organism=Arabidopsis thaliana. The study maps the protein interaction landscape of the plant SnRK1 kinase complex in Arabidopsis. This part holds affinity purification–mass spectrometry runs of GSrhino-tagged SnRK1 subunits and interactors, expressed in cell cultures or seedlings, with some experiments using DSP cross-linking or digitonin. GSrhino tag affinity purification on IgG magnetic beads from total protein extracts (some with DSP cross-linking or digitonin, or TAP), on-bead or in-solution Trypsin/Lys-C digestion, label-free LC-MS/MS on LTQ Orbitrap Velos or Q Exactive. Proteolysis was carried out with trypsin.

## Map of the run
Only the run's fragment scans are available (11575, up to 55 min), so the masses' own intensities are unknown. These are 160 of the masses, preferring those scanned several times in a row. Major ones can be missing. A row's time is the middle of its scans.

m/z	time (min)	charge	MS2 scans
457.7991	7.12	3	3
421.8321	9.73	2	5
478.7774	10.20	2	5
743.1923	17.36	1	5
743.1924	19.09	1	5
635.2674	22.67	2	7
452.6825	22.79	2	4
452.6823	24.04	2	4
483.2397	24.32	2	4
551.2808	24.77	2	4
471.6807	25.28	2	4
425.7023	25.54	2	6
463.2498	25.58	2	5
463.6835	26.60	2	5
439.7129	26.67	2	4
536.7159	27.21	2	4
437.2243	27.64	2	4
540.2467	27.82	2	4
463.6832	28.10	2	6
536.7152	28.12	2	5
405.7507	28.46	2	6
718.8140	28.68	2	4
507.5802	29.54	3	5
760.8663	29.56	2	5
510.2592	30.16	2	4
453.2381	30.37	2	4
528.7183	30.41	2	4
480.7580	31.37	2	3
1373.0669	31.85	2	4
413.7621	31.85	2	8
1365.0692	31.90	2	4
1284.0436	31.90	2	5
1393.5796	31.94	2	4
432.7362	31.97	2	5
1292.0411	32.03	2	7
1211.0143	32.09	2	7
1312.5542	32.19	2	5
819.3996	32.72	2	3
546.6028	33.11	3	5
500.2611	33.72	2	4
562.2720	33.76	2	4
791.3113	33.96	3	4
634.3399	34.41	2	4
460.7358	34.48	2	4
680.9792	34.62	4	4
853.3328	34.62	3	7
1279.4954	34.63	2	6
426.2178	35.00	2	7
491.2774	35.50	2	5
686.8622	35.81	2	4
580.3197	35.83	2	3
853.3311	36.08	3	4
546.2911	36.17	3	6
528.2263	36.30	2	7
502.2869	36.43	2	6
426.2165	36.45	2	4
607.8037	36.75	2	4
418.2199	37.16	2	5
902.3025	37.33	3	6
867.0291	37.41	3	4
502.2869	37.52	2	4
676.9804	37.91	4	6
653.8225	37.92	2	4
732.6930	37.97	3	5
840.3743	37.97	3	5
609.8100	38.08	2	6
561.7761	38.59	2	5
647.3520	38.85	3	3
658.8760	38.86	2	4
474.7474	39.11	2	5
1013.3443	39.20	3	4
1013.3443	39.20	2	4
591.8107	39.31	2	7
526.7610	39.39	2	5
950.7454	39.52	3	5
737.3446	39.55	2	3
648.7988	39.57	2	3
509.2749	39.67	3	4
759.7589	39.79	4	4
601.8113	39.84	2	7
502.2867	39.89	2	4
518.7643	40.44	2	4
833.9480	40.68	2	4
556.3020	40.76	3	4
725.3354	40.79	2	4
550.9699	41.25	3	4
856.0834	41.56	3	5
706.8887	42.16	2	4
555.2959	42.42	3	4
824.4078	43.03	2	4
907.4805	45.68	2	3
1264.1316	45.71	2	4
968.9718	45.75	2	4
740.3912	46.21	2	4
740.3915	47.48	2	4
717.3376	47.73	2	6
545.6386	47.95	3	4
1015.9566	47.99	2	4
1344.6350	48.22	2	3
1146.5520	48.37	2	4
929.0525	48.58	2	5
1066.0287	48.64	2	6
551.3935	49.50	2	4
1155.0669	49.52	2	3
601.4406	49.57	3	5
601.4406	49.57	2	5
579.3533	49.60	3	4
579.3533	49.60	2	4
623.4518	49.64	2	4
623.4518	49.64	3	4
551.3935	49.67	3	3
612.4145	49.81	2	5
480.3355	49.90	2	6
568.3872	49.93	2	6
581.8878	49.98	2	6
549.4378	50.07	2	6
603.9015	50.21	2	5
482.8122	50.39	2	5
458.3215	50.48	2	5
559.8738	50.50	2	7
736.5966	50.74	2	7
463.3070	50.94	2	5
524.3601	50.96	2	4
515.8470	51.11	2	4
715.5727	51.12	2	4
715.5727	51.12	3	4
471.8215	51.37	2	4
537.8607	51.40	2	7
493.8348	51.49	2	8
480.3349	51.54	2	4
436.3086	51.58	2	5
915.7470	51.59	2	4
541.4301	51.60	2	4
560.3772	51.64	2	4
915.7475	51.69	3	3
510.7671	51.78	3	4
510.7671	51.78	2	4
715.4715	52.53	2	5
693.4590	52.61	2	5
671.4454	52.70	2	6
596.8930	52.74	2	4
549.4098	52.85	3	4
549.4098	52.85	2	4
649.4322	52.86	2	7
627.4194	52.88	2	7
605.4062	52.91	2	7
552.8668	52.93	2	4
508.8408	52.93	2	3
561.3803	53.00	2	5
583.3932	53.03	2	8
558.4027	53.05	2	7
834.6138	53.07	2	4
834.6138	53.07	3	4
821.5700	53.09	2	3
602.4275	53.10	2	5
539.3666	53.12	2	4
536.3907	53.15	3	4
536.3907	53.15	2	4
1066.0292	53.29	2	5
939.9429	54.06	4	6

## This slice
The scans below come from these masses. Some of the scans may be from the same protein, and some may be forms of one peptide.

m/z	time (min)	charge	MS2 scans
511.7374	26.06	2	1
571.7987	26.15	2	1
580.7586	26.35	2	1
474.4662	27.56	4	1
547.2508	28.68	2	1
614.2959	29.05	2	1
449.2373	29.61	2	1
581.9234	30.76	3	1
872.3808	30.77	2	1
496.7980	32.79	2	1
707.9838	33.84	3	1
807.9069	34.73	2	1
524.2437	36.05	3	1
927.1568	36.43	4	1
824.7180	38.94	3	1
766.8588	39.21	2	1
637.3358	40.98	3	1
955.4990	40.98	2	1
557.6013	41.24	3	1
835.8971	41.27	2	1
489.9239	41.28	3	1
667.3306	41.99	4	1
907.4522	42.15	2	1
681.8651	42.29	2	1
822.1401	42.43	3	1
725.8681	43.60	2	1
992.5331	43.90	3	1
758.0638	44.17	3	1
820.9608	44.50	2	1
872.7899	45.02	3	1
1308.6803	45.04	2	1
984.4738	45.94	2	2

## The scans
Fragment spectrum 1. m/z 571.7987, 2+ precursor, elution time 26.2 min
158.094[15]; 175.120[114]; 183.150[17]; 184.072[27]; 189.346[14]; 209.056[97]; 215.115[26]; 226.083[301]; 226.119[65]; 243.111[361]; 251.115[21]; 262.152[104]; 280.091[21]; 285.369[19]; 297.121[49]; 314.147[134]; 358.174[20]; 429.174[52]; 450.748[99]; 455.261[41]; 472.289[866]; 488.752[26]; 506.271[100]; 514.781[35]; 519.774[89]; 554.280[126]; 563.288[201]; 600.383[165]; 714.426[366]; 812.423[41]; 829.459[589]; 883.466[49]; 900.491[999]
Best match: NQADNKPISR [0.99]
Source protein: Uncharacterized protein F15G16.80 (F15G16.80, Q9M369)
Peak identities: 158.094 y_1-NH3; 175.120 y_1; 215.115 a_2; 226.083 b_2-NH3; 243.111 b_2; 262.152 y_2; 297.121 b_3-NH3; 314.147 b_3; 358.174 internal DNK; 429.174 b_4; 450.748 y_8^2; 455.261 y_4-NH3; 472.289 y_4; 506.271 y_9-NH3^2; 514.781 y_9^2; 563.288 precursor-NH3^2; 600.383 y_5; 714.426 y_6; 812.423 y_7-NH3; 829.459 y_7; 883.466 y_8-NH3; 900.491 y_8

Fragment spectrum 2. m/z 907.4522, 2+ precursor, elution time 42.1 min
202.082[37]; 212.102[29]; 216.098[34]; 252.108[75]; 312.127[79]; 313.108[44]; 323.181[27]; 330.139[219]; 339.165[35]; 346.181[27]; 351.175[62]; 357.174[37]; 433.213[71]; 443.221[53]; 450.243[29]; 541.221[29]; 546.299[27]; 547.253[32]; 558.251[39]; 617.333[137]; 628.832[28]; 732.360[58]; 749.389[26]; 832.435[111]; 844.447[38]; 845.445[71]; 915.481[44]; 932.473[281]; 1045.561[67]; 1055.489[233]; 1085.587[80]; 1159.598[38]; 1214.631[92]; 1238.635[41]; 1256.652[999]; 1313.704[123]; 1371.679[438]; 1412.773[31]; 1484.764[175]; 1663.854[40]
Best match: NSQIDPNISLDALSGNR [0.99]
Source protein: GYF domain-containing protein (C24_LOCUS2709, A0A5S9W2N9)
Peak identities: 202.082 b_2; 212.102 internal PN; 216.098 internal SQ; 312.127 b_3-H2O; 313.108 b_3-NH3; 330.139 b_3; 346.181 y_3; 357.174 internal QID; 433.213 y_4; 443.221 b_4; 541.221 b_5-NH3; 546.299 y_5; 558.251 b_5; 617.333 y_6; 628.832 y_12^2; 732.360 y_7; 845.445 y_8; 932.473 y_9; 1045.561 y_10; 1159.598 y_11; 1238.635 y_12-H2O; 1256.652 y_12; 1371.679 y_13; 1484.764 y_14

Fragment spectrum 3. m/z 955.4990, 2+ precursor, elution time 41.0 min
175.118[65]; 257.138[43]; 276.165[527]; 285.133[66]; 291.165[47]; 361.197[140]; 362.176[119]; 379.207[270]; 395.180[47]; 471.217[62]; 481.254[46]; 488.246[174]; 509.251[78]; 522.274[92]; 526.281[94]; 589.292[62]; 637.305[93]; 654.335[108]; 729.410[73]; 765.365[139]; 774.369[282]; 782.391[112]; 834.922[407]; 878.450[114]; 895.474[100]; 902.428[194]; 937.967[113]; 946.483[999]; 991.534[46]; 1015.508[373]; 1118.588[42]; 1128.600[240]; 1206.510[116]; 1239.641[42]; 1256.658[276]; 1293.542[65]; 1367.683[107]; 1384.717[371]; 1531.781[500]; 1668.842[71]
Best match: QLHFQQILQGQTPDTR [0.99]
Source protein: GYF domain-containing protein (C24_LOCUS2709, A0A5S9W2N9)
Peak identities: 175.118 y_1; 257.138 internal HF-CO; 276.165 y_2; 285.133 internal HF; 361.197 b_3-H2O; 362.176 b_3-NH3; 379.207 b_3; 471.217 y_4-NH3; 488.246 y_4; 509.251 b_4-NH3; 526.281 b_4; 589.292 y_5; 637.305 b_5-NH3; 654.335 b_5; 765.365 b_6-NH3; 774.369 y_7; 782.391 b_6; 834.922 y_14^2; 878.450 b_7-NH3; 895.474 b_7; 902.428 y_8; 946.483 precursor-H2O^2; 991.534 b_8-NH3; 1015.508 y_9; 1128.600 y_10; 1239.641 y_11-NH3; 1256.658 y_11; 1367.683 y_12-NH3; 1384.717 y_12; 1531.781 y_13; 1668.842 y_14

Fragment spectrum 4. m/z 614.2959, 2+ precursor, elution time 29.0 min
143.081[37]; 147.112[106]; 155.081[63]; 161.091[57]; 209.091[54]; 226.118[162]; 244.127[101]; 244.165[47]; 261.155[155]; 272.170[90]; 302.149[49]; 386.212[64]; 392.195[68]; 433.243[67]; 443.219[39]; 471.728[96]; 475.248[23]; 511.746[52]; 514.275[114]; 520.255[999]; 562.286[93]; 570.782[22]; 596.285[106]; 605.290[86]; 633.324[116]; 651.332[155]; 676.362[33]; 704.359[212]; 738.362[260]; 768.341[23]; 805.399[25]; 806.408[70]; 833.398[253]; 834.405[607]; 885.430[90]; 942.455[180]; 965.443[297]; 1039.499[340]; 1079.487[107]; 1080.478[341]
Best match: STPGFSHQNPR [0.99]
Source protein: GYF domain-containing protein (C24_LOCUS2709, A0A5S9W2N9)
Peak identities: 155.081 internal PG; 161.091 a_2; 272.170 y_2; 302.149 internal PGF; 386.212 y_3; 443.219 y_7^2; 471.728 y_8^2; 511.746 y_9-NH3^2; 514.275 y_4; 520.255 y_9^2; 570.782 y_10^2; 605.290 precursor-H2O^2; 651.332 y_5; 738.362 y_6; 885.430 y_7; 942.455 y_8; 1039.499 y_9

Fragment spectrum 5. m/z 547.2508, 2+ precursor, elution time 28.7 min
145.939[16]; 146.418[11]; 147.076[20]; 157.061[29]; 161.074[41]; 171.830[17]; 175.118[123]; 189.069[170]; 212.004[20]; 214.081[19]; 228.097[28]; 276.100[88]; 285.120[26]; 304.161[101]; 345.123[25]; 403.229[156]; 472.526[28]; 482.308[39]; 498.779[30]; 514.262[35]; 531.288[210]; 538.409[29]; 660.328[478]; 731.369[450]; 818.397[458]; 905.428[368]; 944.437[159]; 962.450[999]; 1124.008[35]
Best match: MGSSAEQVER [0.99]
Source protein: Uncharacterized protein F15G16.80 (F15G16.80, Q9M369)
Peak identities: 161.074 a_2; 175.118 y_1; 189.069 b_2; 276.100 b_3; 304.161 y_2; 345.123 b_4-H2O; 403.229 y_3; 514.262 y_4-NH3; 531.288 y_4; 660.328 y_5; 731.369 y_6; 818.397 y_7; 905.428 y_8; 944.437 y_9-H2O; 962.450 y_9

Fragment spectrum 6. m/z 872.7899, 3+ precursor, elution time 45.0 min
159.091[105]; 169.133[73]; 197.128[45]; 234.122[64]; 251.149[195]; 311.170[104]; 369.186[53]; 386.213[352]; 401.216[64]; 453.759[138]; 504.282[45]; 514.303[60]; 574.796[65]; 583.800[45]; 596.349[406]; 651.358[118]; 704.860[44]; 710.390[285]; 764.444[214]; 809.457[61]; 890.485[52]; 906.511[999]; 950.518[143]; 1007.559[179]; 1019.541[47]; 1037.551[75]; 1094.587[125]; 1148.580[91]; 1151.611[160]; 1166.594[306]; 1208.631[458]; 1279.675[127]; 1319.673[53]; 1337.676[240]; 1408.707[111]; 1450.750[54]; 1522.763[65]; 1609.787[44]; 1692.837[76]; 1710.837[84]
Best match: LHPFGVLWSELEGGSTPVNPLPNR [0.99]
Source protein: GYF domain-containing protein (C24_LOCUS2709, A0A5S9W2N9)
Peak identities: 159.091 immonium W; 169.133 internal PV-CO; 197.128 internal PV; 251.149 b_2; 311.170 internal PVN; 369.186 y_3-NH3; 386.213 y_3; 401.216 internal PFGV; 453.759 y_8^2; 504.282 y_9^2; 514.303 internal PFGVL; 574.796 b_10-H2O^2; 583.800 b_10^2; 596.349 y_5; 651.358 b_6; 704.860 b_12^2; 710.390 y_6; 764.444 b_7; 809.457 y_7; 906.511 y_8; 950.518 b_8; 1007.559 y_9; 1019.541 b_9-H2O; 1037.551 b_9; 1094.587 y_10; 1148.580 b_10-H2O; 1151.611 y_11; 1166.594 b_10; 1208.631 y_12; 1279.675 b_11; 1319.673 y_13-H2O; 1337.676 y_13; 1408.707 b_12; 1450.750 y_14; 1522.763 b_14; 1609.787 b_15; 1692.837 b_16-H2O; 1710.837 b_16

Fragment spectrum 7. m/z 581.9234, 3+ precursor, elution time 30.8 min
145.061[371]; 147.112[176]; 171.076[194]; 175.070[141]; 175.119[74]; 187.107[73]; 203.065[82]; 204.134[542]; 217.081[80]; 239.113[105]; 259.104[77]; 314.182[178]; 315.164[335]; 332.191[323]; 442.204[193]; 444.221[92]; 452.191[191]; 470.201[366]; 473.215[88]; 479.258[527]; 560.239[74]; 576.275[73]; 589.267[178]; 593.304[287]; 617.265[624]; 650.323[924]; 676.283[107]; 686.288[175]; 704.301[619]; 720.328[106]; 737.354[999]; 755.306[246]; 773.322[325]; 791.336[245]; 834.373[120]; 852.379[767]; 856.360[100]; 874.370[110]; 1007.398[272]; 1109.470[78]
Best match: SGSTHFSSTDSGNFQGK [0.99]
Source protein: Uncharacterized protein F15D2.28 (F15D2.28, Q9C7R4)
Peak identities: 145.061 b_2; 147.112 y_1; 175.070 internal SS; 187.107 y_2-NH3; 203.065 internal DS; 204.134 y_2; 217.081 internal TD; 239.113 internal TH; 259.104 internal SGN; 314.182 y_3-H2O; 315.164 y_3-NH3; 332.191 y_3; 442.204 a_5; 452.191 b_5-H2O; 470.201 b_5; 473.215 internal STHF; 479.258 y_4; 576.275 y_5-NH3; 589.267 a_6; 593.304 y_5; 617.265 b_6; 650.323 y_6; 686.288 b_7-H2O; 704.301 b_7; 720.328 y_7-NH3; 737.354 y_7; 773.322 b_8-H2O; 791.336 b_8; 834.373 y_8-H2O; 852.379 y_8; 874.370 b_9-H2O; 1007.398 b_10; 1109.470 y_11-H2O

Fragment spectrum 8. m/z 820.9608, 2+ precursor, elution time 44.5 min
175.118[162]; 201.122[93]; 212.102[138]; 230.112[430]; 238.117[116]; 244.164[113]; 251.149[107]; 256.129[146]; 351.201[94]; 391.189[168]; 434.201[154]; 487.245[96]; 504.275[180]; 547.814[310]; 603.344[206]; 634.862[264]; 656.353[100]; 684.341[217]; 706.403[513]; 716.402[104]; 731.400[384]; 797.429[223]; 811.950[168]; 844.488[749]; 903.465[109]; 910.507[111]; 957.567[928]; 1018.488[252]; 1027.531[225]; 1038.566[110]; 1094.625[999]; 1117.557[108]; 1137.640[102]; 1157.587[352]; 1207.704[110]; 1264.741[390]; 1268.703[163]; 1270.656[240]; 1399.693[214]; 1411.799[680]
Best match: TQFGLHLLQVLSER [0.99]
Source protein: Rhodanese-like/PpiC domain-containing protein 12, chloroplastic (At5g19370, Q93WI0)
Peak identities: 175.118 y_1; 201.122 internal LS; 212.102 b_2-H2O; 230.112 b_2; 251.149 internal LH; 391.189 y_3; 434.201 b_4; 487.245 y_4-NH3; 504.275 y_4; 547.814 y_9^2; 603.344 y_5; 684.341 b_6; 706.403 y_12^2; 731.400 y_6; 797.429 b_7; 811.950 precursor-H2O^2; 844.488 y_7; 910.507 b_8; 957.567 y_8; 1038.566 b_9; 1094.625 y_9; 1137.640 b_10; 1207.704 y_10; 1264.741 y_11; 1411.799 y_12

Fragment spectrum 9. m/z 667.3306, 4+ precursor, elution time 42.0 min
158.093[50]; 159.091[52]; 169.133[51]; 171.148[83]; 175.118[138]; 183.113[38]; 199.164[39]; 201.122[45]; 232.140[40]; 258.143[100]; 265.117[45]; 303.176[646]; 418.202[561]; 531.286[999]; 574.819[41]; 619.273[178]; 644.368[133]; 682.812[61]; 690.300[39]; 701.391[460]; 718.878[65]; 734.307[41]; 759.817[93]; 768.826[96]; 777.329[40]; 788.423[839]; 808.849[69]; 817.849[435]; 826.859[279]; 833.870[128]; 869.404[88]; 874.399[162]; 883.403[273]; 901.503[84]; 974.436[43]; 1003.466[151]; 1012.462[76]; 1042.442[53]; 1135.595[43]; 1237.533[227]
Best match: VPGYGNNMGSLHHNSSLLSGIIDAGR [0.90]
Source protein: GYF domain-containing protein (C24_LOCUS2709, A0A5S9W2N9)
Peak identities: 158.093 y_1-NH3; 169.133 a_2; 175.118 y_1; 183.113 internal SL-H2O; 201.122 internal SL; 232.140 y_2; 258.143 internal GSL; 303.176 y_3; 418.202 y_4; 531.286 y_5; 644.368 y_6; 682.812 b_13^2; 701.391 y_7; 788.423 y_8; 817.849 b_16-H2O^2; 826.859 b_16^2; 874.399 b_17-H2O^2; 883.403 b_17^2; 901.503 y_9; 1003.466 b_20-NH3^2

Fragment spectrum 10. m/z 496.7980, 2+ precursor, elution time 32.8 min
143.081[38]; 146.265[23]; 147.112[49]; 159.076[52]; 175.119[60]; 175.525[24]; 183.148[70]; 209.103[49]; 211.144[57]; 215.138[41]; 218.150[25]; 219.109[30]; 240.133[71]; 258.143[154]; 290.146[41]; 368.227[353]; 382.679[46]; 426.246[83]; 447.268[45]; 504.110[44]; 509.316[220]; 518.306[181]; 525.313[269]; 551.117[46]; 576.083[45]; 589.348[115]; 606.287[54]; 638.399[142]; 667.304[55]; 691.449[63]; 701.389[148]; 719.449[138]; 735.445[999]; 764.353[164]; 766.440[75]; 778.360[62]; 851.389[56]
Best match: ASVPLVHAAK [0.99]
Source protein: Endonuclease or glycosyl hydrolase (AN1_LOCUS16600, A0A654FJZ8)
Peak identities: 143.081 internal AA; 147.112 y_1; 159.076 b_2; 183.148 internal PL-CO; 209.103 internal HA; 211.144 internal PL; 218.150 y_2; 240.133 b_3-H2O; 258.143 b_3; 368.227 y_7^2; 426.246 y_4; 447.268 internal PLVH; 518.306 internal PLVHA; 525.313 y_5; 589.348 internal PLVHAA; 638.399 y_6; 735.445 y_7

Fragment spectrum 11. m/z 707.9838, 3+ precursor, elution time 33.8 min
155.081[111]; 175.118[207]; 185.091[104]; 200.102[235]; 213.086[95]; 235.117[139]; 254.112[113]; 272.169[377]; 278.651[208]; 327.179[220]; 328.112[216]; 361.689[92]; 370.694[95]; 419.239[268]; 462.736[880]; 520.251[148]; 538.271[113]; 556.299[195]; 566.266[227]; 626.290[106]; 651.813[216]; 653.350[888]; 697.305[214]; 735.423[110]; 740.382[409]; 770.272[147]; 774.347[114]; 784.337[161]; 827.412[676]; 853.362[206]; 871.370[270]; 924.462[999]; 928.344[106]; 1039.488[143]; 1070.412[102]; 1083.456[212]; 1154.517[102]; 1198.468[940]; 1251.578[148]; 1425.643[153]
Best match: GAAASAHMSSPDDPSSPHFPR [0.99]
Source protein: Uncharacterized protein F15G16.80 (F15G16.80, Q9M369)
Peak identities: 175.118 y_1; 185.091 internal SP; 200.102 b_3; 213.086 internal PD; 235.117 internal PH; 272.169 y_2; 278.651 y_4^2; 327.179 y_5^2; 328.112 internal PDD; 361.689 y_6-H2O^2; 370.694 y_6^2; 419.239 y_3; 462.736 y_8^2; 520.251 y_9^2; 538.271 a_7; 556.299 y_4; 566.266 b_7; 626.290 y_11^2; 653.350 y_5; 697.305 b_8; 740.382 y_6; 784.337 b_9; 827.412 y_7; 853.362 b_10-H2O; 871.370 b_10; 924.462 y_8; 1039.488 y_9; 1083.456 b_12; 1154.517 y_10; 1198.468 b_13; 1251.578 y_11; 1425.643 y_13

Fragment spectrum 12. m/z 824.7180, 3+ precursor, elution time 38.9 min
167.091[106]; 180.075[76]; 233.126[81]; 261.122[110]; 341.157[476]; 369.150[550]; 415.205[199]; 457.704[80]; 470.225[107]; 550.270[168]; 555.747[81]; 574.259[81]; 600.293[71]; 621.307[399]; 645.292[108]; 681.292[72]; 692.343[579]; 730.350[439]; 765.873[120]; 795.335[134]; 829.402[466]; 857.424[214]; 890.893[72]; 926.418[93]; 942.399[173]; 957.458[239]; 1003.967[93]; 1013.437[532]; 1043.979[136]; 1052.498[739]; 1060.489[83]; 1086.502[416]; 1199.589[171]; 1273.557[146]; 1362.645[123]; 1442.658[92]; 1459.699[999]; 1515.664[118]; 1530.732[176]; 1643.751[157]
Best match: SSGHPSQNFAPYIEQHAAGNFGR [0.99]
Source protein: GYF domain-containing protein (C24_LOCUS2709, A0A5S9W2N9)
Peak identities: 233.126 internal PY-CO; 261.122 internal PY; 341.157 a_4; 369.150 b_4; 415.205 y_8^2; 550.270 y_5; 555.747 b_11^2; 574.259 internal PSQNF; 600.293 y_11^2; 621.307 y_6; 645.292 internal PSQNFA; 681.292 b_7; 692.343 y_7; 730.350 y_13^2; 765.873 y_14^2; 795.335 b_8; 829.402 y_8; 890.893 b_16^2; 926.418 b_17^2; 942.399 b_9; 957.458 y_9; 1003.967 y_18^2; 1013.437 b_10; 1043.979 y_19-NH3^2; 1052.498 y_19^2; 1086.502 y_10; 1199.589 y_11; 1273.557 b_12; 1362.645 y_12; 1442.658 y_13-NH3; 1459.699 y_13; 1515.664 b_14; 1530.732 y_14; 1643.751 b_15

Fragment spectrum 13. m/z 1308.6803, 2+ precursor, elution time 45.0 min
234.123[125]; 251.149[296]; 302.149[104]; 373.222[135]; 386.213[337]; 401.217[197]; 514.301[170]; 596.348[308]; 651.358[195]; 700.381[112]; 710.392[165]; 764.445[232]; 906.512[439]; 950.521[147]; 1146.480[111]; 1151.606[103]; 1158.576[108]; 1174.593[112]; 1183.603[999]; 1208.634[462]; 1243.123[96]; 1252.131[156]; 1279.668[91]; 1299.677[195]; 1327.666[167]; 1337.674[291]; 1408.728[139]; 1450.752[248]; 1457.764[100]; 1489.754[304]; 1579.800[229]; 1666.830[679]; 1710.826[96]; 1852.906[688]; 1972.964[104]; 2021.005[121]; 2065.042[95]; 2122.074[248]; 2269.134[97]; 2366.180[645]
Same neutral mass as scan 6, at another charge and at about the same time. The peaks in common include that scan's y_3, y_5, y_6, y_8, y_11, y_12, y_13 and y_14.
Best match: LHPFGVLWSELEGGSTPVNPLPNR [0.99]
Source protein: GYF domain-containing protein (C24_LOCUS2709, A0A5S9W2N9)
Peak identities: 251.149 b_2; 302.149 internal PFG; 386.213 y_3; 401.217 internal PFGV; 514.301 internal PFGVL; 596.348 y_5; 651.358 b_6; 700.381 internal PFGVLW; 710.392 y_6; 764.445 b_7; 906.512 y_8; 950.521 b_8; 1151.606 y_11; 1174.593 y_22-H2O^2; 1183.603 y_22^2; 1208.634 y_12; 1243.123 y_23-H2O^2; 1252.131 y_23^2; 1279.668 b_11; 1299.677 precursor-H2O^2; 1337.674 y_13; 1408.728 b_12; 1450.752 y_14; 1579.800 y_15; 1666.830 y_16; 1710.826 b_16; 1852.906 y_17; 2021.005 b_19; 2065.042 y_19; 2122.074 y_20; 2269.134 y_21; 2366.180 y_22

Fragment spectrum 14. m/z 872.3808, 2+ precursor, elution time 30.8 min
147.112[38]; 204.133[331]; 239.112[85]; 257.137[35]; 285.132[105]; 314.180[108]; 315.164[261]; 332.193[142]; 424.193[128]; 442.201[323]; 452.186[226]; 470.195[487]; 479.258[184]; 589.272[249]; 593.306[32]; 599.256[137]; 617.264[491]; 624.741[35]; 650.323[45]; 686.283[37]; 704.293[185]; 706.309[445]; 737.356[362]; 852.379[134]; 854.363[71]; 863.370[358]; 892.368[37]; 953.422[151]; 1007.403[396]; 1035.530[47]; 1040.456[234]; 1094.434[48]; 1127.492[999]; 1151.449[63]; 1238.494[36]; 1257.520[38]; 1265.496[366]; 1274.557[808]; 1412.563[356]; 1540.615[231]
Same neutral mass as scan 7, in a different charge state and at about the same time. Shared peaks include scan 7's y_1, y_2, y_3, y_4, y_5, y_6, y_7 and y_8.
Best match: SGSTHFSSTDSGNFQGK [0.99]
Source protein: Uncharacterized protein F15D2.28 (F15D2.28, Q9C7R4)
Peak identities: 147.112 y_1; 204.133 y_2; 239.112 internal TH; 257.137 internal HF-CO; 285.132 internal HF; 314.180 y_3-H2O; 315.164 y_3-NH3; 332.193 y_3; 442.201 a_5; 452.186 b_5-H2O; 470.195 b_5; 479.258 y_4; 589.272 a_6; 593.306 y_5; 599.256 b_6-H2O; 617.264 b_6; 624.741 b_13-NH3^2; 650.323 y_6; 686.283 b_7-H2O; 704.293 b_7; 706.309 y_13^2; 737.356 y_7; 852.379 y_8; 863.370 precursor-H2O^2; 892.368 b_9; 953.422 y_9; 1007.403 b_10; 1040.456 y_10; 1094.434 b_11; 1127.492 y_11; 1151.449 b_12; 1257.520 y_12-NH3; 1265.496 b_13; 1274.557 y_12; 1412.563 b_14; 1540.615 b_15

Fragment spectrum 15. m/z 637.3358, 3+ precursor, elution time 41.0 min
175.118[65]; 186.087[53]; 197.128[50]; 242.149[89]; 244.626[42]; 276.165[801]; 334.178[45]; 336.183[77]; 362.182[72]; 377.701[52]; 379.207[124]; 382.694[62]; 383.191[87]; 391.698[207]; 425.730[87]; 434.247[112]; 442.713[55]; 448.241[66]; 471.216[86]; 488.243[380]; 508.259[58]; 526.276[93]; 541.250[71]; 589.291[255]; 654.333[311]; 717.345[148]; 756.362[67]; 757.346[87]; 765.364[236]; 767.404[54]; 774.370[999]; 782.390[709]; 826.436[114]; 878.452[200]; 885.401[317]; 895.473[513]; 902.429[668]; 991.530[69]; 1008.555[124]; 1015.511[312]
Same neutral mass as scan 3, in a different charge state and at about the same time. The peaks in common include that scan's b_7, y_1, y_2, y_4, y_5, y_7, y_8 and y_9.
Best match: QLHFQQILQGQTPDTR [0.99]
Source protein: GYF domain-containing protein (C24_LOCUS2709, A0A5S9W2N9)
Peak identities: 175.118 y_1; 186.087 internal QG; 242.149 b_2; 244.626 y_4^2; 276.165 y_2; 362.182 b_3-NH3; 379.207 b_3; 382.694 b_6-H2O^2; 391.698 b_6^2; 442.713 y_8-H2O^2; 448.241 b_7^2; 471.216 y_4-NH3; 488.243 y_4; 508.259 y_9^2; 526.276 b_4; 541.250 internal HFQQ; 589.291 y_5; 654.333 b_5; 717.345 y_6; 756.362 y_7-H2O; 757.346 y_7-NH3; 765.364 b_6-NH3; 774.370 y_7; 782.390 b_6; 878.452 b_7-NH3; 885.401 y_8-NH3; 895.473 b_7; 902.429 y_8; 991.530 b_8-NH3; 1008.555 b_8; 1015.511 y_9

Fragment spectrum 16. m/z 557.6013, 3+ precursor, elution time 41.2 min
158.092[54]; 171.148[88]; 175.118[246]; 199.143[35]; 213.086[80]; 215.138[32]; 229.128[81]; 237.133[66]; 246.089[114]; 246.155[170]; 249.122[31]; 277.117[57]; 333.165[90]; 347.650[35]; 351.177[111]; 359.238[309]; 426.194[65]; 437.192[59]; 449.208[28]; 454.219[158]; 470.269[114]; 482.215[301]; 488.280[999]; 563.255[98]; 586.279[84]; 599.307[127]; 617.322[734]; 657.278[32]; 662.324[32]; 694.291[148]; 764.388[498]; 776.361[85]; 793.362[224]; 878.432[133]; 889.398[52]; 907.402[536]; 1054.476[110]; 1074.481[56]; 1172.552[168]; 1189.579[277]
Best match: MNVHPDVNFEELAR [0.99]
Source protein: 26S proteasome regulatory subunit 6A homolog A (RPT5A, Q9SEI2)
Peak identities: 158.092 y_1-NH3; 175.118 y_1; 213.086 internal PD; 229.128 y_2-NH3; 237.133 internal VH; 246.089 b_2; 246.155 y_2; 249.122 internal FE-CO; 277.117 internal FE; 347.650 b_6^2; 351.177 internal NVH; 359.238 y_3; 426.194 internal PDVN; 449.208 internal VHPD; 454.219 a_4; 470.269 y_4-H2O; 482.215 b_4; 488.280 y_4; 599.307 y_5-H2O; 617.322 y_5; 694.291 b_6; 764.388 y_6; 793.362 b_7; 878.432 y_7; 889.398 b_8-H2O; 907.402 b_8; 1054.476 b_9; 1172.552 y_10-NH3; 1189.579 y_10

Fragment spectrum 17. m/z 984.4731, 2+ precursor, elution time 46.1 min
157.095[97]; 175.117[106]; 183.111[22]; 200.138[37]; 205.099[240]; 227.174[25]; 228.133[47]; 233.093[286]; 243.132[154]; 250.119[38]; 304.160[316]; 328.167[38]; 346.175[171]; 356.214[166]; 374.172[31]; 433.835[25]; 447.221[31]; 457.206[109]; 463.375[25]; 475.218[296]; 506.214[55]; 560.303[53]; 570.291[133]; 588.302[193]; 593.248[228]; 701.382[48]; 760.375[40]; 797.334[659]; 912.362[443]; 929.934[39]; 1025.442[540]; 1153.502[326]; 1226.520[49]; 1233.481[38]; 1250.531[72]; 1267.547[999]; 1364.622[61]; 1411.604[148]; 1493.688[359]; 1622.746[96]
Best match: TMLELLNQLDGFSSDER [0.99]
Source protein: 26S proteasome regulatory subunit 6A homolog A (RPT5A, Q9SEI2)
Peak identities: 175.117 y_1; 200.138 internal LN-CO; 205.099 a_2; 227.174 internal LL; 228.133 internal LN; 233.093 b_2; 243.132 internal LE; 304.160 y_2; 328.167 b_3-H2O; 346.175 b_3; 356.214 internal LEL; 374.172 internal MLE; 447.221 a_4; 457.206 b_4-H2O; 475.218 b_4; 506.214 y_4; 560.303 a_5; 570.291 b_5-H2O; 588.302 b_5; 593.248 y_5; 701.382 b_6; 797.334 y_7; 912.362 y_8; 1025.442 y_9; 1153.502 y_10; 1267.547 y_11; 1622.746 y_14

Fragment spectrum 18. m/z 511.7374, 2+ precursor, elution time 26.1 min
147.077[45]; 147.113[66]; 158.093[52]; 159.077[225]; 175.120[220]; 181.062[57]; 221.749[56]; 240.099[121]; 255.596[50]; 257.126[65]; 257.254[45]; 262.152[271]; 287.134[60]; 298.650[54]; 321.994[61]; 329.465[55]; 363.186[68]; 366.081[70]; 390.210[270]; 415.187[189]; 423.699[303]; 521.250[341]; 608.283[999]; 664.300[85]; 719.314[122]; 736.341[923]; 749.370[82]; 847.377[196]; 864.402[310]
Best match: SAQQSMQSR [0.99]
Source protein: Uncharacterized protein F15D2.28 (F15D2.28, Q9C7R4)
Peak identities: 158.093 y_1-NH3; 159.077 b_2; 175.120 y_1; 257.126 internal QQ; 262.152 y_2; 287.134 b_3; 390.210 y_3; 423.699 y_7-H2O^2; 521.250 y_4; 608.283 y_5; 719.314 y_6-NH3; 736.341 y_6; 847.377 y_7-NH3; 864.402 y_7

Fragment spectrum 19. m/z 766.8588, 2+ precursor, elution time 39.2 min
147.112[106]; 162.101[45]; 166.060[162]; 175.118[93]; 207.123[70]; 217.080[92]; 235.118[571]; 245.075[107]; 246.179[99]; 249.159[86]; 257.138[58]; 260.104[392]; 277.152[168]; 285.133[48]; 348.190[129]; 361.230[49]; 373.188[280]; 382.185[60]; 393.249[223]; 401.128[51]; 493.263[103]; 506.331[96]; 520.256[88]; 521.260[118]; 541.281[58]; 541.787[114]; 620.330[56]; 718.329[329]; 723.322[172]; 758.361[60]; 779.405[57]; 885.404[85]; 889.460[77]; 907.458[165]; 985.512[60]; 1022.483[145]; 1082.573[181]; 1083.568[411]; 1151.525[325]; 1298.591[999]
Best match: PHFEDQFSQLER [0.99]
Source protein: GYF domain-containing protein (C24_LOCUS2709, A0A5S9W2N9)
Peak identities: 175.118 y_1; 207.123 a_2; 217.080 internal ED-CO; 235.118 b_2; 245.075 internal ED; 257.138 internal HF-CO; 285.133 internal HF; 382.185 b_3; 718.329 y_11^2; 779.405 y_6; 907.458 y_7; 1022.483 y_8; 1151.525 y_9; 1298.591 y_10

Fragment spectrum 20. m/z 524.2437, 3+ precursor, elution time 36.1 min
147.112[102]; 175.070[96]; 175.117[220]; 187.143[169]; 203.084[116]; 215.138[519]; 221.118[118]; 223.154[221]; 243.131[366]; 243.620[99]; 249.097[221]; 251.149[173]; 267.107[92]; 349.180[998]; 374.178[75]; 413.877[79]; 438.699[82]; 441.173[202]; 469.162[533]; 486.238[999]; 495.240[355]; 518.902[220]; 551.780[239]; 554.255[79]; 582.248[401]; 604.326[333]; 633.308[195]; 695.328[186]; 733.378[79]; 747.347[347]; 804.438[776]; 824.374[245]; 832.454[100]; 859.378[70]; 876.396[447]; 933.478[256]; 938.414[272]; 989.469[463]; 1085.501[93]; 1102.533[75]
Best match: DSEHILENFHSSR [0.99]
Source protein: Pumilio homolog 24 (APUM24, Q9LRZ3)
Peak identities: 175.070 a_2; 175.117 y_1; 215.138 internal LE-CO; 223.154 internal HI-CO; 243.131 internal LE; 243.620 y_4^2; 249.097 internal EH-H2O; 251.149 internal HI; 267.107 internal EH; 349.180 y_3; 374.178 y_6^2; 413.877 y_10^3; 438.699 y_7^2; 441.173 a_4; 469.162 b_4; 486.238 y_4; 495.240 y_8^2; 551.780 y_9^2; 554.255 a_5; 582.248 b_5; 633.308 y_5; 695.328 b_6; 747.347 y_6; 824.374 b_7; 876.396 y_7; 938.414 b_8; 989.469 y_8

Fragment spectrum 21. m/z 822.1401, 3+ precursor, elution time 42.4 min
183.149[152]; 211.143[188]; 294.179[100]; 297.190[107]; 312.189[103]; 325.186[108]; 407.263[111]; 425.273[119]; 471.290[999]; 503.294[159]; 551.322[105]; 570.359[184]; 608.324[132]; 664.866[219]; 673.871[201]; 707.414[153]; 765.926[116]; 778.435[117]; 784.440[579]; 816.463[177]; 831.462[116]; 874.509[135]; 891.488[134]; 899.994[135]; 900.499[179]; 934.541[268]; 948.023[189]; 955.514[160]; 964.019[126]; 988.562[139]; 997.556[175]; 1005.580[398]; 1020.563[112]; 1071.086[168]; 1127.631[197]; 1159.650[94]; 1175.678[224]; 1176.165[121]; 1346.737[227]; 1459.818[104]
Best match: IPLTIQHALNSTGIALNHVPAGVK [0.99]
Source protein: Endonuclease or glycosyl hydrolase (AN1_LOCUS16600, A0A654FJZ8)
Peak identities: 183.149 a_2; 211.143 b_2; 294.179 internal PLT-H2O; 312.189 internal PLT; 325.186 internal VPAG; 407.263 b_4-H2O; 425.273 b_4; 471.290 y_5; 503.294 y_10^2; 551.322 b_10^2; 570.359 y_6; 664.866 b_13-H2O^2; 673.871 b_13^2; 707.414 y_7; 765.926 b_15^2; 784.440 y_23^3; 816.463 precursor-NH3^3; 831.462 y_17^2; 874.509 b_8; 891.488 y_18-NH3^2; 899.994 y_18^2; 900.499 y_18^2+i; 934.541 y_9; 948.023 b_18^2; 955.514 y_19-NH3^2; 964.019 y_19^2; 988.562 y_10-NH3; 997.556 b_19^2; 1005.580 y_10; 1020.563 y_20^2; 1071.086 y_21^2; 1127.631 y_22^2; 1159.650 b_23^2; 1175.678 y_12; 1176.165 y_23^2; 1346.737 b_13; 1459.818 b_14

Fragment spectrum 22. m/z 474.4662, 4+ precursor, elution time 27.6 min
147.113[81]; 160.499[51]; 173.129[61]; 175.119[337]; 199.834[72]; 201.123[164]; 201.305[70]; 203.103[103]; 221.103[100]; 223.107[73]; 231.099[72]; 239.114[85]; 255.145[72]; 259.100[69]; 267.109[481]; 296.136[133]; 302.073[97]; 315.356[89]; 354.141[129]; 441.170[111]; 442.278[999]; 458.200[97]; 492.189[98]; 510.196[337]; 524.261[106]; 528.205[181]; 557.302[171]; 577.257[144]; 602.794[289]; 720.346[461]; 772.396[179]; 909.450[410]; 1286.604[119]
Best match: HESSSYSAHHSQN(+0.98)GPIR [0.99]
Source protein: Uncharacterized protein F15G16.80 (F15G16.80, Q9M369)
Peak identities: 175.119 y_1; 239.114 a_2; 267.109 b_2; 296.136 internal SAH; 354.141 b_3; 441.170 b_4; 442.278 y_4; 510.196 b_5-H2O; 528.205 b_5; 557.302 y_5; 602.794 y_11^2; 772.396 y_7; 909.450 y_8

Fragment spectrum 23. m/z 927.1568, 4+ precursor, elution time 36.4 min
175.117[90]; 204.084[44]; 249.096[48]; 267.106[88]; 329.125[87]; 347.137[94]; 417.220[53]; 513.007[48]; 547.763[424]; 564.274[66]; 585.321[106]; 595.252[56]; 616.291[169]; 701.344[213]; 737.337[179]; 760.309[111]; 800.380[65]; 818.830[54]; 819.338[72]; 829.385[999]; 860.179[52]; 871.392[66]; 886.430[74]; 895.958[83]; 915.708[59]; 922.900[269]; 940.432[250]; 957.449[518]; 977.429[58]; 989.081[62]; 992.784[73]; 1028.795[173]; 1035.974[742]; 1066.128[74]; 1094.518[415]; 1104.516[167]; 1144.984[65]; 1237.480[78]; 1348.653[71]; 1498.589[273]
Best match: MSQFEHESNFFNHGDQLPSNQHHQQHFQNR [0.90]
Source protein: GYF domain-containing protein (C24_LOCUS2709, A0A5S9W2N9)
Peak identities: 175.117 y_1; 249.096 internal EH-H2O; 267.106 internal EH; 329.125 b_3-H2O; 347.137 b_3; 417.220 y_3; 547.763 y_8^2; 616.291 y_9^2; 701.344 y_5; 737.337 y_11^2; 760.309 b_6; 829.385 y_13^2; 922.900 precursor-NH3^4; 940.432 y_7-NH3; 957.449 y_7; 1035.974 y_17^2; 1094.518 y_8; 1104.516 y_18^2; 1237.480 b_10; 1498.589 b_12

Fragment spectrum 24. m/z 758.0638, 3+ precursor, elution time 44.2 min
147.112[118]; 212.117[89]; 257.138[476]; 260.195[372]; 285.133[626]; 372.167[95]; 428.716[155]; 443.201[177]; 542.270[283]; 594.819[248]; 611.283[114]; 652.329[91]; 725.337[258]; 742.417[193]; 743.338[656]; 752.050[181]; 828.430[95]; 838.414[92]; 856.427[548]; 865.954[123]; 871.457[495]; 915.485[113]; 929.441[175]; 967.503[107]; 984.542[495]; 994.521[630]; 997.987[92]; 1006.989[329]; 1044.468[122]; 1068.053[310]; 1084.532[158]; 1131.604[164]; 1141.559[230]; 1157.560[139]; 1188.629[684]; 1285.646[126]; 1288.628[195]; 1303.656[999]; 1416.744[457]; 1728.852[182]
Best match: HFSAVSNLLDGFIENRPDLK [0.99]
Source protein: Small ribosomal subunit protein mS86 (rPPR1) (PPR336, Q8LE47)
Peak identities: 147.112 y_1; 257.138 a_2; 260.195 y_2; 285.133 b_2; 372.167 b_3; 428.716 b_8^2; 443.201 b_4; 542.270 b_5; 594.819 y_10^2; 652.329 y_11^2; 725.337 b_7-H2O; 742.417 y_6; 743.338 b_7; 752.050 precursor-H2O^3; 828.430 a_8; 838.414 b_8-H2O; 856.427 b_8; 865.954 y_15^2; 871.457 y_7; 915.485 y_16^2; 984.542 y_8; 994.521 y_18^2; 997.987 b_18-H2O^2; 1006.989 b_18^2; 1068.053 y_19^2; 1084.532 b_10; 1131.604 y_9; 1141.559 b_11; 1188.629 y_10; 1285.646 y_11-H2O; 1288.628 b_12; 1303.656 y_11; 1416.744 y_12

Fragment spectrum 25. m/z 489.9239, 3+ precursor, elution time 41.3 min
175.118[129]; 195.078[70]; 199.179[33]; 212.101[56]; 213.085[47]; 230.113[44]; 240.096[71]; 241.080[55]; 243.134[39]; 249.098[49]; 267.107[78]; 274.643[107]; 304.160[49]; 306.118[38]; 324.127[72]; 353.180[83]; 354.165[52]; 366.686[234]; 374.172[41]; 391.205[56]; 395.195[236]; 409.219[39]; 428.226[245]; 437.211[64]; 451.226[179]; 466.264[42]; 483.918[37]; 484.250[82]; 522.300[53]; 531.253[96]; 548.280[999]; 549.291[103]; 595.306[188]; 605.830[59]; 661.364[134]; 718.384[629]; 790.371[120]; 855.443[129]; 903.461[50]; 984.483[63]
Best match: QELLEHGLPFER [0.99]
Source protein: GYF domain-containing protein (C24_LOCUS2709, A0A5S9W2N9)
Peak identities: 175.118 y_1; 230.113 a_2; 240.096 b_2-H2O; 241.080 b_2-NH3; 243.134 internal EL; 249.098 internal EH-H2O; 267.107 internal EH; 274.643 y_4^2; 304.160 y_2; 306.118 internal EHG-H2O; 324.127 internal EHG; 353.180 b_3-H2O; 354.165 b_3-NH3; 366.686 b_6-H2O^2; 374.172 internal PFE; 395.195 b_7-H2O^2; 428.226 y_7^2; 437.211 internal LEHG; 451.226 y_3; 466.264 b_4-H2O; 483.918 precursor-H2O^3; 484.250 precursor-NH3^3; 531.253 y_4-NH3; 548.280 y_4; 549.291 y_9^2; 595.306 b_5-H2O; 605.830 y_10^2; 661.364 y_5; 718.384 y_6; 790.371 b_7-NH3; 855.443 y_7; 903.461 b_8-NH3; 984.483 y_8

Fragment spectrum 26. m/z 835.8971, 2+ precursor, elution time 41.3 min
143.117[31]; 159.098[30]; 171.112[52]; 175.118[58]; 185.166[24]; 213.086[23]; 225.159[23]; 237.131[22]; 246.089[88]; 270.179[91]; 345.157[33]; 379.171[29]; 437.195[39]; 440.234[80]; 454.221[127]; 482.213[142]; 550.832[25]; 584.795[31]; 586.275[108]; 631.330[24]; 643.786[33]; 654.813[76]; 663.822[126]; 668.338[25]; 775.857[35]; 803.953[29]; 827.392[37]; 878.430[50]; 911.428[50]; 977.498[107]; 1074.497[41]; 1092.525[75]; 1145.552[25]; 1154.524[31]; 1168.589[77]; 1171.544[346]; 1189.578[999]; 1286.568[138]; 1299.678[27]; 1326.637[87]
Same neutral mass as scan 16, in a different charge state and at about the same time. Shared peaks include scan 16's b_2, b_4, y_1, y_7 and y_10.
Best match: MNVHPDVNFEELAR [0.99]
Source protein: 26S proteasome regulatory subunit 6A homolog A (RPT5A, Q9SEI2)
Peak identities: 175.118 y_1; 213.086 internal PD; 237.131 internal VH; 246.089 b_2; 345.157 b_3; 454.221 a_4; 482.213 b_4; 654.813 y_11-H2O^2; 663.822 y_11^2; 878.430 y_7; 977.498 y_8; 1092.525 y_9; 1189.578 y_10; 1326.637 y_11

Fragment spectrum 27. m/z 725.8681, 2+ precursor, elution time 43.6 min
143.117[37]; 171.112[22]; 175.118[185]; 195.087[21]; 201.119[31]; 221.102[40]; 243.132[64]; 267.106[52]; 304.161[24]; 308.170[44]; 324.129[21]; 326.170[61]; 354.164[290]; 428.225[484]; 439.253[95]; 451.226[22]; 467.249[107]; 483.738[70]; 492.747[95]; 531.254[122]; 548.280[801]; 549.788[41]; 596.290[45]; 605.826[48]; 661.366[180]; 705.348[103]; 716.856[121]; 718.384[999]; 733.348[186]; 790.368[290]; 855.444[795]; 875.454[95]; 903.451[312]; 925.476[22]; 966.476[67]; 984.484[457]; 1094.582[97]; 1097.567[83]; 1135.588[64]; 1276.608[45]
Compared with scan 25, this peptide measures about 17.03 Da lighter. Shared peaks include scan 25's y_3, y_4, y_5, y_6, y_7, y_7^2, y_8 and y_10^2.
Best match: (-17.03)-QELLEHGLPFER [0.99]
Source protein: GYF domain-containing protein (C24_LOCUS2709, A0A5S9W2N9)
Peak identities: 143.117 internal GL-CO; 171.112 internal GL; 175.118 y_1; 195.087 internal HG; 243.132 internal EL; 267.106 internal EH; 304.161 y_2; 308.170 internal HGL; 324.129 internal EHG; 326.170 a_3; 354.164 b_3; 428.225 y_7^2; 439.253 a_4; 451.226 y_3; 467.249 b_4; 483.738 y_8-H2O^2; 492.747 y_8^2; 531.254 y_4-NH3; 548.280 y_4; 596.290 b_5; 605.826 y_10^2; 661.366 y_5; 705.348 a_6; 716.856 precursor-H2O^2; 718.384 y_6; 733.348 b_6; 790.368 b_7; 855.444 y_7; 875.454 a_8; 903.451 b_8; 966.476 y_8-H2O; 984.484 y_8; 1097.567 y_9; 1276.608 b_11

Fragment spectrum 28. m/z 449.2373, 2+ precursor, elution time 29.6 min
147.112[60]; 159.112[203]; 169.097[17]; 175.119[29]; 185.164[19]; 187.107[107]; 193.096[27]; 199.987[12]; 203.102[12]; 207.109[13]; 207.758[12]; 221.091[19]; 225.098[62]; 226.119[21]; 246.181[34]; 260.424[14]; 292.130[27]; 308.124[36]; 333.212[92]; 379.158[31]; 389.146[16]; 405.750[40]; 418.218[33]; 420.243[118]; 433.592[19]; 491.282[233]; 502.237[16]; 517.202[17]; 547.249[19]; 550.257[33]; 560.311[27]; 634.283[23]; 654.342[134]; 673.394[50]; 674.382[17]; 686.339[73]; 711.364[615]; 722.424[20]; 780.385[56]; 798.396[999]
Best match: VSGYASSVK [0.99]
Source protein: GYF domain-containing protein (C24_LOCUS2709, A0A5S9W2N9)
Peak identities: 147.112 y_1; 159.112 a_2; 169.097 b_2-H2O; 187.107 b_2; 193.096 internal GY-CO; 221.091 internal GY; 226.119 b_3-H2O; 246.181 y_2; 292.130 internal GYA; 308.124 internal SGY; 333.212 y_3; 379.158 internal SGYA; 420.243 y_4; 491.282 y_5; 547.249 b_6-H2O; 634.283 b_7-H2O; 654.342 y_6; 711.364 y_7; 780.385 y_8-H2O; 798.396 y_8

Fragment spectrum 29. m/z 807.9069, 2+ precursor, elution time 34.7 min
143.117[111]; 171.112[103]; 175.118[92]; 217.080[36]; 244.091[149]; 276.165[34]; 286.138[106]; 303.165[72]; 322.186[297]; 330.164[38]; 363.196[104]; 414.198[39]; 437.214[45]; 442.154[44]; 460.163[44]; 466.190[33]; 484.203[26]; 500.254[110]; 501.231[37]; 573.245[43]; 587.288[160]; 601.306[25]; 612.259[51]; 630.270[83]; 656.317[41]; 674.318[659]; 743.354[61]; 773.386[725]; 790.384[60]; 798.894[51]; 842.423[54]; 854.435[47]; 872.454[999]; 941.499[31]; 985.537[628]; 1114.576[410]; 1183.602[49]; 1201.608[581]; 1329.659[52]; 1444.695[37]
Best match: GLDQSEIVVSSHSTR [0.99]
Source protein: Uncharacterized protein F15G16.80 (F15G16.80, Q9M369)
Peak identities: 143.117 a_2; 171.112 b_2; 175.118 y_1; 217.080 internal SE; 244.091 internal DQ; 276.165 y_2; 286.138 b_3; 330.164 internal SEI; 363.196 y_3; 414.198 b_4; 460.163 internal DQSE; 484.203 b_5-NH3; 500.254 y_4; 501.231 b_5; 587.288 y_5; 601.306 y_11^2; 612.259 b_6-H2O; 630.270 b_6; 674.318 y_6; 743.354 b_7; 773.386 y_7; 798.894 precursor-H2O^2; 842.423 b_8; 854.435 y_8-H2O; 872.454 y_8; 985.537 y_9; 1114.576 y_10; 1183.602 y_11-H2O; 1201.608 y_11; 1329.659 y_12; 1444.695 y_13

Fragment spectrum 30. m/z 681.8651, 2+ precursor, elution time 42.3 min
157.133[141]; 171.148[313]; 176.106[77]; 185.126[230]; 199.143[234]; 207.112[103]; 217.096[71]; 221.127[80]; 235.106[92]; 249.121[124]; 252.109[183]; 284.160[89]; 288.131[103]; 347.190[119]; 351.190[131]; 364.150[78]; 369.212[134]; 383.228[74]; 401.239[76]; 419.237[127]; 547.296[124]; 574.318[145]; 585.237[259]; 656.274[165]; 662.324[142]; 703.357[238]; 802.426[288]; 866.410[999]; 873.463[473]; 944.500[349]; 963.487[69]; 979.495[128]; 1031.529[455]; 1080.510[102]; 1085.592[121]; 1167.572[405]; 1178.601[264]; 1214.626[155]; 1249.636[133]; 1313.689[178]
Best match: IAFSAAVENLAEK [0.99]
Source protein: Small ribosomal subunit protein mS86 (rPPR1) (PPR336, Q8LE47)
Peak identities: 157.133 a_2; 185.126 b_2; 347.190 y_3; 574.318 y_5; 703.357 y_6; 802.426 y_7; 873.463 y_8; 944.500 y_9; 1031.529 y_10; 1178.601 y_11; 1249.636 y_12

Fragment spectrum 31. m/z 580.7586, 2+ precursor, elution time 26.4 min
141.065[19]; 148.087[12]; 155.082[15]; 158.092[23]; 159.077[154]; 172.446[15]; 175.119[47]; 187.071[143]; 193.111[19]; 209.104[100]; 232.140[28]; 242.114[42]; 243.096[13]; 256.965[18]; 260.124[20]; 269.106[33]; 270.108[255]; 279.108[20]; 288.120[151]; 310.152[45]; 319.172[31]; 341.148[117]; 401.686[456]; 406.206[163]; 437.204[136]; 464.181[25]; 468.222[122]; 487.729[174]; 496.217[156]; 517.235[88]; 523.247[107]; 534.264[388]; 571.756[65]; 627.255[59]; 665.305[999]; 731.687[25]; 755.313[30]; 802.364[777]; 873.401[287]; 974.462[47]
Best match: DATAHMQSSGR [0.99]
Source protein: GYF domain-containing protein (C24_LOCUS2709, A0A5S9W2N9)
Peak identities: 158.092 y_1-NH3; 159.077 a_2; 175.119 y_1; 187.071 b_2; 209.104 internal AH; 232.140 y_2; 260.124 a_3; 269.106 internal HM; 270.108 b_3-H2O; 288.120 b_3; 310.152 internal TAH; 319.172 y_3; 341.148 b_4-H2O; 401.686 y_7^2; 406.206 y_4; 437.204 y_8^2; 468.222 a_5; 487.729 y_9^2; 496.217 b_5; 517.235 y_5-NH3; 523.247 y_10^2; 534.264 y_5; 571.756 precursor-H2O^2; 627.255 b_6; 665.305 y_6; 755.313 b_7; 802.364 y_7; 873.401 y_8

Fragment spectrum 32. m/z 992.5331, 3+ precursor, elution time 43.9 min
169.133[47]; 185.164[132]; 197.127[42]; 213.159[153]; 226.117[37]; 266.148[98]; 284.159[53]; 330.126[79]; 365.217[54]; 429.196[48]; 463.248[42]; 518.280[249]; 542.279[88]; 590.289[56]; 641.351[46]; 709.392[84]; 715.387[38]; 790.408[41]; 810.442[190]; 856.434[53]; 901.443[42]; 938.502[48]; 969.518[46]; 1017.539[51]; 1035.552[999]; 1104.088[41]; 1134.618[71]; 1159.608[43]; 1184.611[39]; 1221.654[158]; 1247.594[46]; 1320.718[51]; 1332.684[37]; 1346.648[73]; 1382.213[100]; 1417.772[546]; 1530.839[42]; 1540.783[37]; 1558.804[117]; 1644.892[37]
Best match: IVVDDVQSLSQFNLPVSVPGAPHLAASSK [0.99]
Source protein: Zinc finger CCCH domain-containing protein 41 (At3g27700, Q9LVX1)
Peak identities: 169.133 internal PV-CO; 185.164 a_2; 197.127 internal PV; 213.159 b_2; 226.117 internal PGA; 266.148 internal PVS-H2O; 284.159 internal PVS; 330.126 internal VDD; 429.196 internal VVDD; 463.248 y_5; 518.280 y_11^2; 542.279 b_5; 641.351 b_6; 709.392 y_15^2; 810.442 y_8; 856.434 b_8; 938.502 y_10; 969.518 b_9; 1017.539 y_11-H2O; 1035.552 y_11; 1104.088 y_22^2; 1134.618 y_12; 1159.608 y_23-NH3^2; 1184.611 b_11; 1221.654 y_13; 1320.718 y_14; 1332.684 y_26^2; 1382.213 y_27^2; 1417.772 y_15; 1540.783 b_14-H2O; 1558.804 b_14; 1644.892 y_17

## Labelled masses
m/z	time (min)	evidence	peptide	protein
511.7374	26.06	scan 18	SAQQSMQSR	F15D2.28
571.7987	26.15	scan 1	NQADNKPISR	F15G16.80
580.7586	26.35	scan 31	DATAHMQSSGR	GYF domain-containing protein (A0A5S9W2N9)
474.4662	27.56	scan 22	HESSSYSAHHSQN(+0.98)GPIR	F15G16.80
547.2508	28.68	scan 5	MGSSAEQVER	F15G16.80
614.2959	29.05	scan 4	STPGFSHQNPR	GYF domain-containing protein (A0A5S9W2N9)
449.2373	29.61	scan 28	VSGYASSVK	GYF domain-containing protein (A0A5S9W2N9)
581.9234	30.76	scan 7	SGSTHFSSTDSGNFQGK	F15D2.28
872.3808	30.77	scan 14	SGSTHFSSTDSGNFQGK	F15D2.28
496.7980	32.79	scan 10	ASVPLVHAAK	Endonuclease or glycosyl hydrolase (A0A654FJZ8)
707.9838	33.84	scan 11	GAAASAHMSSPDDPSSPHFPR	F15G16.80
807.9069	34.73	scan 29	GLDQSEIVVSSHSTR	F15G16.80
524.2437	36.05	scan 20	DSEHILENFHSSR	APUM24
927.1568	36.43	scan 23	MSQFEHESNFFNHGDQLPSNQHHQQHFQNR	GYF domain-containing protein (A0A5S9W2N9)
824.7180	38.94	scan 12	SSGHPSQNFAPYIEQHAAGNFGR	GYF domain-containing protein (A0A5S9W2N9)
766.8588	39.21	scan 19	PHFEDQFSQLER	GYF domain-containing protein (A0A5S9W2N9)
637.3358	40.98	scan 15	QLHFQQILQGQTPDTR	GYF domain-containing protein (A0A5S9W2N9)
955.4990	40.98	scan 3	QLHFQQILQGQTPDTR	GYF domain-containing protein (A0A5S9W2N9)
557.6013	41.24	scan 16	MNVHPDVNFEELAR	RPT5A
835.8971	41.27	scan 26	MNVHPDVNFEELAR	RPT5A
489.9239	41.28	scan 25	QELLEHGLPFER	GYF domain-containing protein (A0A5S9W2N9)
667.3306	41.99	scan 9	VPGYGNNMGSLHHNSSLLSGIIDAGR	GYF domain-containing protein (A0A5S9W2N9)
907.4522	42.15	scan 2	NSQIDPNISLDALSGNR	GYF domain-containing protein (A0A5S9W2N9)
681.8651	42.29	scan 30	IAFSAAVENLAEK	PPR336
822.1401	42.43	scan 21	IPLTIQHALNSTGIALNHVPAGVK	Endonuclease or glycosyl hydrolase (A0A654FJZ8)
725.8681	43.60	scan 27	(-17.03)-QELLEHGLPFER	GYF domain-containing protein (A0A5S9W2N9)
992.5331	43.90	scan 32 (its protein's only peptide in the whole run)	IVVDDVQSLSQFNLPVSVPGAPHLAASSK	At3g27700 (rests on one peptide)
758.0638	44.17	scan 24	HFSAVSNLLDGFIENRPDLK	PPR336
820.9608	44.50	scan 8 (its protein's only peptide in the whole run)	TQFGLHLLQVLSER	At5g19370 (rests on one peptide)
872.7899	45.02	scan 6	LHPFGVLWSELEGGSTPVNPLPNR	GYF domain-containing protein (A0A5S9W2N9)
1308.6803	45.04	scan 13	LHPFGVLWSELEGGSTPVNPLPNR	GYF domain-containing protein (A0A5S9W2N9)
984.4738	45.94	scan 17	TMLELLNQLDGFSSDER	RPT5A

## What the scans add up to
- Scans 1, 5, 11, 22 and 29: 5 peptides of Uncharacterized protein F15G16.80 (F15G16.80, Q9M369). These scans cover residues 977-1001, 1161-1170, 1184-1200 and 1281-1301 of its 1388 residues.
- Scans 2, 3, 4, 6, 9, 12, 13, 15, 19, 23, 25, 27, 28 and 31: 11 peptides of GYF domain-containing protein (C24_LOCUS2709, A0A5S9W2N9). These scans cover residues 633-641, 676-699, 721-767, 838-853, 882-904, 1021-1032, 1042-1053, 1076-1086, 1090-1100 and 1242-1267 of its 1492 residues.
- Scans 7, 14 and 18: 2 peptides of Uncharacterized protein F15D2.28 (F15D2.28, Q9C7R4). These scans cover residues 134-150 and 561-569 of its 858 residues.
- Scans 10 and 21: 2 peptides of Endonuclease or glycosyl hydrolase (AN1_LOCUS16600, A0A654FJZ8). These scans cover residues 78-101 and 156-165 of its 673 residues.
- Scans 16, 17 and 26: 2 peptides of 26S proteasome regulatory subunit 6A homolog A (RPT5A, Q9SEI2). These scans cover residues 294-310 and 358-371 of its 424 residues.
- Scans 24 and 30: 2 peptides of Small ribosomal subunit protein mS86 (rPPR1) (PPR336, Q8LE47). These scans cover residues 81-93 and 95-114 of its 408 residues.